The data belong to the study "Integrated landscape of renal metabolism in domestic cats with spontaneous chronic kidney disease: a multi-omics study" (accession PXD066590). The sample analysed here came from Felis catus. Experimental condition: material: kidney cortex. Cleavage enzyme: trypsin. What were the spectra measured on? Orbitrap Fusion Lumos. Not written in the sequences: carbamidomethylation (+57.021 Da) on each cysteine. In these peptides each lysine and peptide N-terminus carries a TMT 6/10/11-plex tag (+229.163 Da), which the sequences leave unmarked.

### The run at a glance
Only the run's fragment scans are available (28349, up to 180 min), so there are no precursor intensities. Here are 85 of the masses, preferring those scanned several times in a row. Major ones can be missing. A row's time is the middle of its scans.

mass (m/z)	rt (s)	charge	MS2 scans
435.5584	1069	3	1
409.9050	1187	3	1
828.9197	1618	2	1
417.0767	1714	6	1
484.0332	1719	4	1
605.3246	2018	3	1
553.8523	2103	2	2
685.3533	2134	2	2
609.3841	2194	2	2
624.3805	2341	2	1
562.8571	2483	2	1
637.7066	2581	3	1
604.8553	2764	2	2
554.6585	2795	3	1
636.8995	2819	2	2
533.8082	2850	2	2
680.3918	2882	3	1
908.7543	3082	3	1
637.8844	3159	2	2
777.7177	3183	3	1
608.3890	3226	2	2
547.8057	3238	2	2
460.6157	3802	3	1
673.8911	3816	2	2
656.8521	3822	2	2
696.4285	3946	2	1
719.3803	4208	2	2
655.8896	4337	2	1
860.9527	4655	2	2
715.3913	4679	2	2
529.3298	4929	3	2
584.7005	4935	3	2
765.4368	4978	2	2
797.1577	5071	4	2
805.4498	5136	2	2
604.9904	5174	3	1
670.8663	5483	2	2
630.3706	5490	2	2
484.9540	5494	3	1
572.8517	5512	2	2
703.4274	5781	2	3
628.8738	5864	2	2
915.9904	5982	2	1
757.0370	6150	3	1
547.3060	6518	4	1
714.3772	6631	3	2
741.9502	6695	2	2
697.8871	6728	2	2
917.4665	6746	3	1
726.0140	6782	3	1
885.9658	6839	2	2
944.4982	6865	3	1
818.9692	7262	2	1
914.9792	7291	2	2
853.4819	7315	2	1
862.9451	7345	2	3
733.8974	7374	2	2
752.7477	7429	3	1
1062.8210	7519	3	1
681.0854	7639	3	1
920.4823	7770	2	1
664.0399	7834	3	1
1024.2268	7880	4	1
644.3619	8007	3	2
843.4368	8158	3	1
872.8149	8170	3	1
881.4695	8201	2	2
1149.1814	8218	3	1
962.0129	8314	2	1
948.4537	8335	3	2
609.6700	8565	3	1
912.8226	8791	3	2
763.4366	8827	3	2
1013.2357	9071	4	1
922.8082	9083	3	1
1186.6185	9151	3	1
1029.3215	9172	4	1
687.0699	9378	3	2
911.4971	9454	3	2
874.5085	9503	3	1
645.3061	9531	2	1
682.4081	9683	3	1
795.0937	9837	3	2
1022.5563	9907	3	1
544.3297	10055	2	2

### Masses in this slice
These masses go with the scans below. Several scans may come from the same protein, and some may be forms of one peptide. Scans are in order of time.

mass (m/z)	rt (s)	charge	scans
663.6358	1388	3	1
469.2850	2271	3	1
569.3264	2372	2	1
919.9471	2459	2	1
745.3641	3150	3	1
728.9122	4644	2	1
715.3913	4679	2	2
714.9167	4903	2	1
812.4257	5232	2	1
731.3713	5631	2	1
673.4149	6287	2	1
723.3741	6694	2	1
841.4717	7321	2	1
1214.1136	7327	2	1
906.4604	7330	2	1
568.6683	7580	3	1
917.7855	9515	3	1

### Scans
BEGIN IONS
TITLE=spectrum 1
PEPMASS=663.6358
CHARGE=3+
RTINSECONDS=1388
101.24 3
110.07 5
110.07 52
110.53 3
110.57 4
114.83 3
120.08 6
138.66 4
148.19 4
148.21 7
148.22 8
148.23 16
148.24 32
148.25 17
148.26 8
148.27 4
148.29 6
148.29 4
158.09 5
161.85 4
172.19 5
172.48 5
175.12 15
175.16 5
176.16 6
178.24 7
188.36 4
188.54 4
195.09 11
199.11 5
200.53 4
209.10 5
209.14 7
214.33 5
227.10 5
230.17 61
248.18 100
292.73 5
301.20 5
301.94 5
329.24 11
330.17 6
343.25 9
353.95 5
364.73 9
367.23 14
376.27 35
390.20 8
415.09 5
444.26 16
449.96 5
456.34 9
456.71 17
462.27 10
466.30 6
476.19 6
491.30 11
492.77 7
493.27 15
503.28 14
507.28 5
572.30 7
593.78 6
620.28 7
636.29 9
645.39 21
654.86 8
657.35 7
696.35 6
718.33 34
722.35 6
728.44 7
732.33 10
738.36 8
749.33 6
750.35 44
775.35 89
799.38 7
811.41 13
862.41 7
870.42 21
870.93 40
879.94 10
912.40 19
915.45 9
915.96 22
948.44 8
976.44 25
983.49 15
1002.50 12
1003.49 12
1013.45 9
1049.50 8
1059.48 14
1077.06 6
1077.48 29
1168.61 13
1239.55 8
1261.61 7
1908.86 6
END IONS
Rank 1: CLCSPETHGPQCASR
Confidence: firm, 99%
Lower-ranked matches: none in contention
Ion assignments: 775.35 is y7, 230.17 is tag ion, 110.07 is H immonium, 750.35 is b4, 718.33 is y6, 1077.48 is b7, 976.44 is b6, 912.40 is y8, 456.71 is y8++, 175.12 is y1, 503.28 is b2, 1059.48 is b7-H2O, 732.33 is b4-H2O, 636.29 is b9++, 1013.45 is y9, 948.44 is a6, 390.20 is b1, 1239.55 is y11, 1049.50 is a7, 620.28 is y11++, 722.35 is a4, 476.19 is y4-NH3, 158.09 is y1-NH3

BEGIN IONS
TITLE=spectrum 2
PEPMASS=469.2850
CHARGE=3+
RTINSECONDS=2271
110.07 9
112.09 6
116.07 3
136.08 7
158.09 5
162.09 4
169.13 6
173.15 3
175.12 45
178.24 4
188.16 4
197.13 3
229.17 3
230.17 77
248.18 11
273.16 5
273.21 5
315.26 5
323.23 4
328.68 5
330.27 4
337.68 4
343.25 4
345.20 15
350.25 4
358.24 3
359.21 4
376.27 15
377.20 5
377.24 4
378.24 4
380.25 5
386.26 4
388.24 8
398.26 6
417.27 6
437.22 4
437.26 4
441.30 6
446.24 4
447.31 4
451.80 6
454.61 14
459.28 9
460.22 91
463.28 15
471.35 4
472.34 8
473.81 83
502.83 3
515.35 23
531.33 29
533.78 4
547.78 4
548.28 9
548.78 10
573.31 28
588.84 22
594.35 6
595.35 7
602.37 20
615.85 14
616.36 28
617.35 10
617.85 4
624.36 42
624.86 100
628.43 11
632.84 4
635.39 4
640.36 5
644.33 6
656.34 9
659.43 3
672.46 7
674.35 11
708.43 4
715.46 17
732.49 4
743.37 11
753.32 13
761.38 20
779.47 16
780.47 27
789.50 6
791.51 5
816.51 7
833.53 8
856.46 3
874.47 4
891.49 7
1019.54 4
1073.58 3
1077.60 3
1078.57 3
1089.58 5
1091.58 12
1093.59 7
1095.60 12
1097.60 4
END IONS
Rank 1: DDITSLKR
Confidence: firm, 99%
Lower-ranked matches: none in contention
Ion assignments: 460.22 is b2, 473.81 is y6++, 230.17 is tag ion, 175.12 is y1, 531.33 is y7++, 616.36 is b7++, 573.31 is b3, 515.35 is y2-NH3, 761.38 is b5, 715.46 is y4-NH3, 463.28 is precursor-H2O+++, 345.20 is b1, 743.37 is b5-H2O, 674.35 is b4, 628.43 is y3-NH3, 656.34 is b4-H2O, 833.53 is y5, 816.51 is y5-NH3, 112.09 is R-NH3 immonium, 417.27 is y5++, 158.09 is y1-NH3, 874.47 is b6, 323.23 is y3++, 471.35 is internal LK, 732.49 is y4, 659.43 is internal TSLK, 358.24 is y4-NH3++, 856.46 is b6-H2O

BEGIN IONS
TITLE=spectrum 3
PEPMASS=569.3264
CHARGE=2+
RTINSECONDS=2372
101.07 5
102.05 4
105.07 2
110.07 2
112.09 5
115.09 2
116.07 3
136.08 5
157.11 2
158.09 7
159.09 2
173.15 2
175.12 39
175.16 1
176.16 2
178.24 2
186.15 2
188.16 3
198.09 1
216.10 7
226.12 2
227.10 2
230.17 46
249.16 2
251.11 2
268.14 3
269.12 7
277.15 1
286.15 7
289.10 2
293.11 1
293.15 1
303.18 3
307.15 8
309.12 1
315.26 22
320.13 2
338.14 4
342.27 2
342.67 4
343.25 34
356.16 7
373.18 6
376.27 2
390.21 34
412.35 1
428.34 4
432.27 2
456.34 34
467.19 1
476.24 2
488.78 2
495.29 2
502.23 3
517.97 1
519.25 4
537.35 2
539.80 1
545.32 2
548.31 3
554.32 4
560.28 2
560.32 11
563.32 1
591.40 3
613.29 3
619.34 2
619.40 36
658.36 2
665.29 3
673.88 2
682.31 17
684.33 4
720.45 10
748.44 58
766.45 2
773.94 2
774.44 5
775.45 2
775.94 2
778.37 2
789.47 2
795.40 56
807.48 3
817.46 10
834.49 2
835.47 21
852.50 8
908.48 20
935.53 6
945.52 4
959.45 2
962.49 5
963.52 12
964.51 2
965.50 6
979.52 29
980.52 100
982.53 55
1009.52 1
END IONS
Rank 1: ILYESQR
Confidence: firm, 99%
Lower-ranked matches: none in contention
Ion assignments: 748.44 is b4, 795.40 is y6, 230.17 is tag ion, 175.12 is y1, 619.40 is b3, 343.25 is b1, 390.21 is y3, 456.34 is b2, 315.26 is a1, 835.47 is b5, 682.31 is y5, 560.32 is precursor-H2O++, 720.45 is a4, 817.46 is b5-H2O, 158.09 is y1-NH3, 286.15 is y2-NH3, 216.10 is internal SQ, 373.18 is y3-NH3, 136.08 is Y immonium, 112.09 is R-NH3 immonium, 101.07 is Q immonium, 945.52 is b6-H2O, 519.25 is y4, 428.34 is a2, 102.05 is E immonium, 807.48 is a5, 303.18 is y2, 591.40 is a3, 502.23 is y4-NH3, 665.29 is y5-NH3, 778.37 is y6-NH3, 249.16 is internal LY-CO, 157.11 is y1-H2O, 293.11 is internal YE, 277.15 is internal LY, 198.09 is internal SQ-H2O

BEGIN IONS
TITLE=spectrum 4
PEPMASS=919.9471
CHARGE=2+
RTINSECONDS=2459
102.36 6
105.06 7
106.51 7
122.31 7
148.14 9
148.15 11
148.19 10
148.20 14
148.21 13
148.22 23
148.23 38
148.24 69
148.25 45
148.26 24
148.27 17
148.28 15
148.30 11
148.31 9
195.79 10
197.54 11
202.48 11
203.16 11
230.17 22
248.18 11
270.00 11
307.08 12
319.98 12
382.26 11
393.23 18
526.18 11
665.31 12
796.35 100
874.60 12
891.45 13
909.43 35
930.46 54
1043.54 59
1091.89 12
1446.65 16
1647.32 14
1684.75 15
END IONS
Rank 1: YCGADLPPAGSTTGSR
Confidence: good, 90%
Lower-ranked matches: none in contention
Ion assignments: 796.35 is b5, 1043.54 is y11, 930.46 is y10, 909.43 is b6, 230.17 is tag ion, 393.23 is b1, 1446.65 is y15, 665.31 is y7

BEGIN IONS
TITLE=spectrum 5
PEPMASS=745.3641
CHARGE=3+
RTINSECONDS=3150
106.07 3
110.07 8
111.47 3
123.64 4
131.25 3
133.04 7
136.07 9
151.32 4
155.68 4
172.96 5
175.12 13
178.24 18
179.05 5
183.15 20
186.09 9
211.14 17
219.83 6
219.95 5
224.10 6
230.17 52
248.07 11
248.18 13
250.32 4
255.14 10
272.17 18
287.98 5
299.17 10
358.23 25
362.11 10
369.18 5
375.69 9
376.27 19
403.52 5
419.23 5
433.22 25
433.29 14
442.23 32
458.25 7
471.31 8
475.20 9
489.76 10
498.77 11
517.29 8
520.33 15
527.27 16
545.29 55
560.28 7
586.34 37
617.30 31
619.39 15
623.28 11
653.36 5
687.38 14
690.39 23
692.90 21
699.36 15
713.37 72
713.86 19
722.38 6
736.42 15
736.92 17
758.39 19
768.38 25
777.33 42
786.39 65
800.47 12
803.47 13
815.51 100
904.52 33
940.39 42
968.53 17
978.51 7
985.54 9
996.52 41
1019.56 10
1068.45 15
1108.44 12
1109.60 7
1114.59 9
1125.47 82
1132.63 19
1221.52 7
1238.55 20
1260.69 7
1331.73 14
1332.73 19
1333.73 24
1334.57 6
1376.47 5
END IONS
Rank 1: NGGSPGSPLIGQYCGSSNPR
Confidence: firm, 99%
Lower-ranked matches: none in contention
Ion assignments: 1125.47 is y10, 786.39 is b7, 545.29 is b4, 230.17 is tag ion, 940.39 is y8, 777.33 is y7, 996.52 is b9, 617.30 is y6, 768.38 is b7-H2O, 1238.55 is y11, 758.39 is a7, 272.17 is y2, 968.53 is a9, 527.27 is b4-H2O, 1068.45 is y9, 699.36 is b6, 175.12 is y1, 1108.44 is y10-NH3, 299.17 is internal IGQ, 255.14 is y2-NH3, 136.07 is Y immonium, 517.29 is a4, 1109.60 is b10, 458.25 is b3, 560.28 is y5, 1221.52 is y11-NH3, 133.04 is C(cam) immonium, 978.51 is b9-H2O, 369.18 is y3-NH3

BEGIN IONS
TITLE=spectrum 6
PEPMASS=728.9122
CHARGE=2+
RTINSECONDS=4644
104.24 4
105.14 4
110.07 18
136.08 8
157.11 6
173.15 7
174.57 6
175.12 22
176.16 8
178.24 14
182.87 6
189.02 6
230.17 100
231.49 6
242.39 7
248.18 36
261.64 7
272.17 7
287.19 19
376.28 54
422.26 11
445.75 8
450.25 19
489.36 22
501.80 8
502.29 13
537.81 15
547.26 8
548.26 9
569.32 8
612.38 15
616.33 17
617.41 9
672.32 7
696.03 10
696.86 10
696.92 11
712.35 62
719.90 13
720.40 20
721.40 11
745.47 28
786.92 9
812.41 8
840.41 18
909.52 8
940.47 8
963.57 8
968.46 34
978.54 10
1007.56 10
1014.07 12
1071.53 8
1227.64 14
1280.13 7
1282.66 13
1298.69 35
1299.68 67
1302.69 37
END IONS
Rank 1: GYFDQQLK
Confidence: firm, 99%
Lower-ranked matches: none in contention
Ion assignments: 230.17 is tag ion, 712.35 is b4, 376.28 is y1, 968.46 is b6, 745.47 is y4, 489.36 is y2, 720.40 is precursor-NH3++, 450.25 is b2, 287.19 is b1, 840.41 is b5, 422.26 is a2, 1007.56 is y6, 617.41 is y3, 940.47 is a6, 569.32 is a3, 136.08 is Y immonium, 812.41 is a5

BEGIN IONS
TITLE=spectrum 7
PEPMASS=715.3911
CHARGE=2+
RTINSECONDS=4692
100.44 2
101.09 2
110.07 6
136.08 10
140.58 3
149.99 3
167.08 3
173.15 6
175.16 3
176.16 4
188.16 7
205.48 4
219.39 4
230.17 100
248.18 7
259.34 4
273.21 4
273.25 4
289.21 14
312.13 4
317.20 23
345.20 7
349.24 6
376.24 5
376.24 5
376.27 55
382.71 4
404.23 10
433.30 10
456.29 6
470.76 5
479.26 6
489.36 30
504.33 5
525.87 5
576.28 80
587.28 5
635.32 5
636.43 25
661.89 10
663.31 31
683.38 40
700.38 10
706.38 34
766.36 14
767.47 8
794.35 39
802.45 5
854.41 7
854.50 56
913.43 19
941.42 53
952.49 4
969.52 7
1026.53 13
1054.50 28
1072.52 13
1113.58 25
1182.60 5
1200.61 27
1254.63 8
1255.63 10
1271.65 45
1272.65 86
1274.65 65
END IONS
Rank 1: SSGDSMFLK
Confidence: firm, 99%
Lower-ranked matches: none in contention
Ion assignments: 230.17 is tag ion, 576.28 is b4, 854.50 is y5, 376.27 is y1, 941.42 is b7, 794.35 is b6, 706.38 is precursor-H2O++, 663.31 is b5, 489.36 is y2, 1054.50 is b8, 636.43 is y3, 1113.58 is y8, 317.20 is b1, 913.43 is a7, 289.21 is a1, 766.36 is a6, 404.23 is b2, 767.47 is y4, 969.52 is y6, 635.32 is a5, 376.24 is a2, 952.49 is y6-NH3

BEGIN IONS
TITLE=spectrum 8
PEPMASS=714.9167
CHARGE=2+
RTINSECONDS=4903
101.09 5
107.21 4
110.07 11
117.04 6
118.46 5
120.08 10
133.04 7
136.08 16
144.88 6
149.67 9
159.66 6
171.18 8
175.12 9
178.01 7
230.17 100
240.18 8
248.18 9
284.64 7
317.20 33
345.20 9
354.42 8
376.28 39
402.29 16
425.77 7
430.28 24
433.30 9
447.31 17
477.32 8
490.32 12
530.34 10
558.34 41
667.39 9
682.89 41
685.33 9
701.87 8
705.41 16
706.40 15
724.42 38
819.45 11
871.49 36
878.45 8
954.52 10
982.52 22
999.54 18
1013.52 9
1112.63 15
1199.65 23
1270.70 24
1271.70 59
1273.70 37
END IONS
Rank 1: SLQFGGYAK
Confidence: firm, 99%
Lower-ranked matches: none in contention
Ion assignments: 230.17 is tag ion, 558.34 is b3, 376.28 is y1, 724.42 is y5, 871.49 is y6, 317.20 is b1, 430.28 is b2, 982.52 is b7, 999.54 is y7, 447.31 is y2, 136.08 is Y immonium, 705.41 is b4, 402.29 is a2, 1112.63 is y8, 706.40 is precursor-NH3++, 819.45 is b6, 120.08 is F immonium, 954.52 is a7, 530.34 is a3, 667.39 is y4

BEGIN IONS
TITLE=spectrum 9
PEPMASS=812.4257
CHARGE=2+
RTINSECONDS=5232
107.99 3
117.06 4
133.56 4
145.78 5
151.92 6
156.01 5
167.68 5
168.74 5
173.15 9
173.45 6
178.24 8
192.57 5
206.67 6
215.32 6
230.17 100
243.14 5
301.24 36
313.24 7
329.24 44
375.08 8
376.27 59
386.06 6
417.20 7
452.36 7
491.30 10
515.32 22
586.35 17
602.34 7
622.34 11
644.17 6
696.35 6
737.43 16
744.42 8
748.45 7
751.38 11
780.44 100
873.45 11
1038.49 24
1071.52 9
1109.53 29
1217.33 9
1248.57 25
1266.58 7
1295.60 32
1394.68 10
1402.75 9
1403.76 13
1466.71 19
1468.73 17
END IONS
Rank 1: VWAGTEEMDK
Confidence: firm, 99%
Lower-ranked matches: none in contention
Ion assignments: 230.17 is tag ion, 376.27 is y1, 329.24 is b1, 301.24 is a1, 1295.60 is y9, 1109.53 is y8, 1248.57 is b9, 1038.49 is y7, 515.32 is b2, 586.35 is b3, 873.45 is b6, 751.38 is y4, 622.34 is y3, 491.30 is y2, 744.42 is b5

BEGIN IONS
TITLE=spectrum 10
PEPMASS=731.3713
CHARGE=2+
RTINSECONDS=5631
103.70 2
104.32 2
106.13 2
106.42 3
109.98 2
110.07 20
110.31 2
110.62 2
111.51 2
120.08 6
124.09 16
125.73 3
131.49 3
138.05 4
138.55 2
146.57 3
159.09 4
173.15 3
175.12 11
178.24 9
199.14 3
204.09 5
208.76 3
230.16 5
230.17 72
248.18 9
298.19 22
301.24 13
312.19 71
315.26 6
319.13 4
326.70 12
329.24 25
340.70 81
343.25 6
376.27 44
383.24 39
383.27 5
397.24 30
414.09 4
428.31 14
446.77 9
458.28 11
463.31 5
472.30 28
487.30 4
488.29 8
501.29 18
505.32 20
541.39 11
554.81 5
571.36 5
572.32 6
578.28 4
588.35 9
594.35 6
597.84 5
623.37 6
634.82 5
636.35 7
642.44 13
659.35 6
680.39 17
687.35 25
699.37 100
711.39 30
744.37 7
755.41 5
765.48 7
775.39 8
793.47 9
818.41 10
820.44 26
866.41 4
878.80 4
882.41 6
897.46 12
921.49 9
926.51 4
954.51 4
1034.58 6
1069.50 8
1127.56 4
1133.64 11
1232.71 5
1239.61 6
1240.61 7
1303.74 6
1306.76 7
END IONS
Rank 1: VGDADGPLM(ox)WR
Confidence: good, 90%
Lower-ranked matches: none in contention
Ion assignments: 699.37 is precursor-CH4SO++, 230.17 is tag ion, 711.39 is y6-CH4SO, 687.35 is b5, 329.24 is b1, 501.29 is b3, 301.24 is a1, 897.46 is y8-CH4SO, 175.12 is y1, 775.39 is y6, 1069.50 is y10-CH4SO, 744.37 is b6, 572.32 is b4, 659.35 is a5, 159.09 is W immonium, 926.51 is a8, 954.51 is b8

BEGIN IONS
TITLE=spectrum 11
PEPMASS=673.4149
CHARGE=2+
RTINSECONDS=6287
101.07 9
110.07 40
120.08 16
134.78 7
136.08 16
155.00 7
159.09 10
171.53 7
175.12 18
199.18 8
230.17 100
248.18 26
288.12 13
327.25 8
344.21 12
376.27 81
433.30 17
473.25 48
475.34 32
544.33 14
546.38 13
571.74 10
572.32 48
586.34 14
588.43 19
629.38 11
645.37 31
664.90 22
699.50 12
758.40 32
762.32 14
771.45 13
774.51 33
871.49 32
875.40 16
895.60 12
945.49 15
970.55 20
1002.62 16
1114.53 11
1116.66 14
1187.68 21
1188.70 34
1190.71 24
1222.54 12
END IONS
Rank 1: NEVWLVK
Confidence: firm, 99%
Lower-ranked matches: none in contention
Ion assignments: 230.17 is tag ion, 376.27 is y1, 572.32 is b3, 473.25 is b2, 774.51 is y4, 758.40 is b4, 475.34 is y2, 871.49 is b5, 664.90 is precursor-NH3++, 970.55 is b6, 588.43 is y3, 1002.62 is y6, 544.33 is a3, 344.21 is b1, 159.09 is W immonium

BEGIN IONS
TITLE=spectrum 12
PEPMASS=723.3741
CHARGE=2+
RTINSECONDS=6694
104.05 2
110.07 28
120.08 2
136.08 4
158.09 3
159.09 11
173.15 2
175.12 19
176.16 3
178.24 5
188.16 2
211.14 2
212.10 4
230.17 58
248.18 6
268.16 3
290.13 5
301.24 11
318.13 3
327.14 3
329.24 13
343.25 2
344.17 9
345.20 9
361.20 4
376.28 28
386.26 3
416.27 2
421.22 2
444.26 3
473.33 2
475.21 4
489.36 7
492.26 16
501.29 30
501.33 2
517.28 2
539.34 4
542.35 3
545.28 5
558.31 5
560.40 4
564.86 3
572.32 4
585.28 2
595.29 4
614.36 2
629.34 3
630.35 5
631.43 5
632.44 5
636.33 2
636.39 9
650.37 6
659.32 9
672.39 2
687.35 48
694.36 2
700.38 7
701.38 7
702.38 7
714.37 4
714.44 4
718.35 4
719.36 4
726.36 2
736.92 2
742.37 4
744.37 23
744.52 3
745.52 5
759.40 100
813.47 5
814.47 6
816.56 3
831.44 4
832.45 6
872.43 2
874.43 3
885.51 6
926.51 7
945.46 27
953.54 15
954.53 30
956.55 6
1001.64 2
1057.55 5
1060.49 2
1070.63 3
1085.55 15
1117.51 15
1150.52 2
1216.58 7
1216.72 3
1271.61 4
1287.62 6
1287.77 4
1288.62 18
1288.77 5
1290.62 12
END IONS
Compared with scan 10, the neutral mass is about 15.99 Da lighter. Recurring here: that scan's b1, b3, b4, b5, b6 and y1. Moved by the same mass: scan 10's y6 to 759.40.
Rank 1: VGDADGPLMWR
Confidence: firm, 99%
Lower-ranked matches: none in contention
Ion assignments: 759.40 is y6, 230.17 is tag ion, 687.35 is b5, 501.29 is b3, 945.46 is y8, 744.37 is b6, 175.12 is y1, 1117.51 is y10, 1085.55 is b9, 329.24 is b1, 301.24 is a1, 159.09 is W immonium, 344.17 is y2-NH3, 702.38 is y5, 290.13 is internal MW-CO, 1057.55 is a9, 475.21 is y3-NH3, 361.20 is y2, 714.37 is precursor-H2O++, 572.32 is b4, 742.37 is y6-NH3, 268.16 is internal GPL, 318.13 is internal MW, 386.26 is b2, 158.09 is y1-NH3, 874.43 is y7, 211.14 is internal PL, 104.05 is M immonium, 1060.49 is y9, 726.36 is b6-H2O

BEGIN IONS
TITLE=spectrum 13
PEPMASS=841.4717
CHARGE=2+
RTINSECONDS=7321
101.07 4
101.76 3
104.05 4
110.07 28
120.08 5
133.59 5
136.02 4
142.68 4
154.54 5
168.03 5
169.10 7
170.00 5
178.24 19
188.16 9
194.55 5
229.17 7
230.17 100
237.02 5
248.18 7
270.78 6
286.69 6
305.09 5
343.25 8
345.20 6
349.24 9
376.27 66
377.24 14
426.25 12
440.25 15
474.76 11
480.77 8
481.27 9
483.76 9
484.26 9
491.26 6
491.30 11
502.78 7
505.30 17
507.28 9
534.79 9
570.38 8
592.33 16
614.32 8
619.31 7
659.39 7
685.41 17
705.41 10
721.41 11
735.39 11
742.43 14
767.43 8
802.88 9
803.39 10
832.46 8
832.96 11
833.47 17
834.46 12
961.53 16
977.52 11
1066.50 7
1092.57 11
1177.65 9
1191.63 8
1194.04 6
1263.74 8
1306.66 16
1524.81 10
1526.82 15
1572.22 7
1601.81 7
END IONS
Rank 1: FQSLQQMVDK
Confidence: firm, 99%
Lower-ranked matches: none in contention
Ion assignments: 230.17 is tag ion, 376.27 is y1, 505.30 is b2, 833.47 is b5, 592.33 is b3, 961.53 is b6, 1306.66 is b9, 377.24 is b1, 832.96 is precursor-NH3++, 491.30 is y2, 977.52 is y6, 721.41 is y4, 1092.57 is b7, 705.41 is b4, 1177.65 is y8, 349.24 is a1, 1191.63 is b8, 832.46 is precursor-H2O++, 120.08 is F immonium, 101.07 is Q immonium, 104.05 is M immonium

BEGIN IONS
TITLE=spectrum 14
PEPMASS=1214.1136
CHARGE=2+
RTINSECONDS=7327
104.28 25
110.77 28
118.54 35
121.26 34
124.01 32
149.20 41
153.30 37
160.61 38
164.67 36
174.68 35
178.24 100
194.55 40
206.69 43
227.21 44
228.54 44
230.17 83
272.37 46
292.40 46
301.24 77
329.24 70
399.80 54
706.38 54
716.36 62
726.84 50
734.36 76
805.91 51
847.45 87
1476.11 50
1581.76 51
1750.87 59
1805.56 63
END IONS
Rank 1: VCGTSLPNSQLSSGEVMYLR
Confidence: tentative, 60%
Lower-ranked matches: none in contention
Ion assignments: 847.45 is b6, 230.17 is tag ion, 301.24 is a1, 734.36 is b5, 329.24 is b1, 716.36 is b5-H2O, 706.38 is a5

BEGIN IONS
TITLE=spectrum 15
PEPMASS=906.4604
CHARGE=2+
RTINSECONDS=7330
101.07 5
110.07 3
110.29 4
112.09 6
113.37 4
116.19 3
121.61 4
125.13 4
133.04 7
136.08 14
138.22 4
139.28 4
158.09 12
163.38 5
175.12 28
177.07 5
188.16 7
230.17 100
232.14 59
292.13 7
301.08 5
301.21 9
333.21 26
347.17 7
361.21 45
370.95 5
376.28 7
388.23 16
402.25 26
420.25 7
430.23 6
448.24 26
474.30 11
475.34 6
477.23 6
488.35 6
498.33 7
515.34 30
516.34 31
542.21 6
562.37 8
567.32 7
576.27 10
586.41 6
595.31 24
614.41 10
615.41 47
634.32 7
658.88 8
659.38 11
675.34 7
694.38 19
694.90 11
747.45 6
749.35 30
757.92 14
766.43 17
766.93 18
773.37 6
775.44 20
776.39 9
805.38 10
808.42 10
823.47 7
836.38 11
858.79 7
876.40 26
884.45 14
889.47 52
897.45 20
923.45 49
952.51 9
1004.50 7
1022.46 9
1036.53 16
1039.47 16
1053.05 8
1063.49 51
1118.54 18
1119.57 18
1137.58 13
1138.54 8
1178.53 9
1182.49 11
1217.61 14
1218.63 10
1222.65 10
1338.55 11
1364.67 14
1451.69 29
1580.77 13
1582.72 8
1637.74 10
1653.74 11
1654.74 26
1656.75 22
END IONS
Rank 1: MSFVNDLTVTQDGR
Confidence: firm, 99%
Lower-ranked matches: none in contention
Ion assignments: 230.17 is tag ion, 232.14 is y2, 889.47 is y8, 923.45 is b6, 361.21 is b1, 175.12 is y1, 333.21 is a1, 448.24 is b2, 595.31 is b3, 897.45 is precursor-H2O++, 694.38 is b4, 1119.57 is b8-H2O, 1118.54 is y10, 1036.53 is b7, 1217.61 is y11, 1364.67 is y12, 1137.58 is b8, 1580.77 is b12, 158.09 is y1-NH3, 576.27 is y5, 1218.63 is b9-H2O, 808.42 is b5, 776.39 is y7, 567.32 is a3, 675.34 is y6, 347.17 is y3, 1004.50 is y9, 420.25 is a2, 112.09 is R-NH3 immonium, 430.23 is b2-H2O, 101.07 is Q immonium
Looks chimeric with: MLCDSWCIEAAAR (2+), giving 388.23 is y4, 474.30 is b2, 634.32 is b3, 749.35 is b4, 836.38 is b5, 1022.46 is b6, 1063.49 is y9, 1178.53 is y10, 1182.49 is b7, 1338.55 is y11

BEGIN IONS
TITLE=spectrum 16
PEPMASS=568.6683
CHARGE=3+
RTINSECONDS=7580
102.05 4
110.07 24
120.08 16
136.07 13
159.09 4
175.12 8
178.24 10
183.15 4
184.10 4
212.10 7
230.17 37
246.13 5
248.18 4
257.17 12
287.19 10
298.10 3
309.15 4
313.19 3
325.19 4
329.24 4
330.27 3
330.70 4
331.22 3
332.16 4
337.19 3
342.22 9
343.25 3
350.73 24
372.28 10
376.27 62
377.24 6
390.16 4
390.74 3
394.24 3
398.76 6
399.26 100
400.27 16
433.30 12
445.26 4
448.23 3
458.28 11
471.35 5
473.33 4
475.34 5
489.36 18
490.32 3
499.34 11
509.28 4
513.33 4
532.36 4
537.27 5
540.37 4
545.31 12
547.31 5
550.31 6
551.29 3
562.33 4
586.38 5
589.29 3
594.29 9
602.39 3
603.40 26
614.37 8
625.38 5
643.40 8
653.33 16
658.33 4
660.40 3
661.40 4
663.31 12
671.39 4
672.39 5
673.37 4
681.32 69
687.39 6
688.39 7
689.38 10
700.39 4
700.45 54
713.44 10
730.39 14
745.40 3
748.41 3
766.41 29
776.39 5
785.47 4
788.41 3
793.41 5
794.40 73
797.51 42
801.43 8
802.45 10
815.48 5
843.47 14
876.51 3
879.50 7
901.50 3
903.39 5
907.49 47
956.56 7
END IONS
Rank 1: FCGSILPPNIK
Confidence: firm, 99%
Lower-ranked matches: none in contention
Ion assignments: 399.26 is y5++, 794.40 is b5, 681.32 is b4, 376.27 is y1, 700.45 is y4, 907.49 is b6, 797.51 is y5, 230.17 is tag ion, 766.41 is a5, 603.40 is y3, 350.73 is y4++, 489.36 is y2, 120.08 is F immonium, 653.33 is a4, 663.31 is b4-H2O, 342.22 is y4-NH3++, 594.29 is b3, 879.50 is a6, 212.10 is internal PN, 377.24 is b1, 776.39 is b5-H2O, 471.35 is y2-H2O, 586.38 is y3-NH3, 537.27 is b2, 309.15 is internal PPN, 509.28 is a2, 325.19 is internal PNI, 390.74 is y5-NH3++

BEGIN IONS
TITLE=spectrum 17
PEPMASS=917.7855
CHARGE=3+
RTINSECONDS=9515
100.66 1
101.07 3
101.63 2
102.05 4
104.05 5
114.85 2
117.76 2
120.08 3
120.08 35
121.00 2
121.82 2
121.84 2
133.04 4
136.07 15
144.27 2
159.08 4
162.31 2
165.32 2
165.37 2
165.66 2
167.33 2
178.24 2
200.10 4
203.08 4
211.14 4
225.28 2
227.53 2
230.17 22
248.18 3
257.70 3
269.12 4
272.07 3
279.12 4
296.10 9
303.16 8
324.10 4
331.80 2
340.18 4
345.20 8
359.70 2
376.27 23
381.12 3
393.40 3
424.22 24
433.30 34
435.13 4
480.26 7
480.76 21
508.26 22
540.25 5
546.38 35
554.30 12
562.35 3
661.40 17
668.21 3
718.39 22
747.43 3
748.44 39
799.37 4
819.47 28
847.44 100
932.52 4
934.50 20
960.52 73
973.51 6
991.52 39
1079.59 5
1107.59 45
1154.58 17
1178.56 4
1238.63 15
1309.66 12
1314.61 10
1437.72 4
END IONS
Rank 1: DYPLELFMAQCYGN(deam)ASDLGK
Confidence: firm, 99%
Lower-ranked matches: none in contention
Ion assignments: 847.44 is b5, 960.52 is b6, 1107.59 is b7, 748.44 is y5, 991.52 is y8, 546.38 is y3, 120.08 is F immonium, 433.30 is y2, 819.47 is y6, 376.27 is y1, 230.17 is tag ion, 508.26 is b2, 718.39 is b4, 934.50 is y7, 1154.58 is y9, 661.40 is y4, 136.07 is Y immonium, 1238.63 is b8, 1309.66 is b9, 1314.61 is y10, 296.10 is internal CY-CO, 345.20 is b1, 480.26 is a2, 973.51 is y8-H2O, 104.05 is M immonium, 1079.59 is a7, 211.14 is internal PL, 279.12 is internal FM, 203.08 is internal MA, 932.52 is a6, 133.04 is C(cam) immonium, 340.18 is internal PLE, 159.08 is internal AS, 102.05 is E immonium, 324.10 is internal CY, 1437.72 is b10, 200.10 is internal AQ, 381.12 is internal CYG, 101.07 is Q immonium

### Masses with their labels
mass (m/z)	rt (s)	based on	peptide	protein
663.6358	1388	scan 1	CLCSPETHGPQCASR	CUBN
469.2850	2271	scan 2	DDITSLKR	CUBN
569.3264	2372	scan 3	ILYESQR	TMEM91
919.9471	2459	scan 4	YCGADLPPAGSTTGSR	CUBN
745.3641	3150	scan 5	NGGSPGSPLIGQYCGSSNPR	CUBN
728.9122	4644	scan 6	GYFDQQLK	Large ribosomal subunit protein mL49 (A0ABI7ZRE6)
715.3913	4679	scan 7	SSGDSMFLK	CUBN
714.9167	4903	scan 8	SLQFGGYAK	HEBP1
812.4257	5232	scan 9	VWAGTEEMDK	CUBN
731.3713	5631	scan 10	VGDADGPLM(ox)WR	CUBN
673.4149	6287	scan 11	NEVWLVK	HEBP1
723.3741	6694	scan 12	VGDADGPLMWR	CUBN
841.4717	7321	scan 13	FQSLQQMVDK	CUBN
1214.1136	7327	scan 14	VCGTSLPNSQLSSGEVMYLR (uncertain)	CUBN, if the peptide is right
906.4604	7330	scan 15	MSFVNDLTVTQDGR	APMAP
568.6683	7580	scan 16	FCGSILPPNIK	CUBN
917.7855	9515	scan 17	DYPLELFMAQCYGN(deam)ASDLGK	TMEM91

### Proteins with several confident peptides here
- Scans 1, 2, 4, 5, 7, 9, 10, 12, 13 and 16: 9 peptides of Cubilin (CUBN, A0ABI7YTC7). These scans cover residues 87-94, 121-130, 196-210, 1247-1255, 1347-1362, 2634-2644, 2748-2767, 2864-2873 and 3109-3119 of its 3620 residues. Scan 14 may belong here too.
- Scans 3 and 17: 2 peptides of 2-oxoisovalerate dehydrogenase subunit alpha (TMEM91, A0ABI7XAC1). These scans cover residues 217-223 and 267-286 of its 544 residues.
- Scans 8 and 11: 2 peptides of Heme-binding protein 1 (HEBP1, A0ABI7ZAW6). These scans cover residues 208-216 and 258-264 of its 265 residues.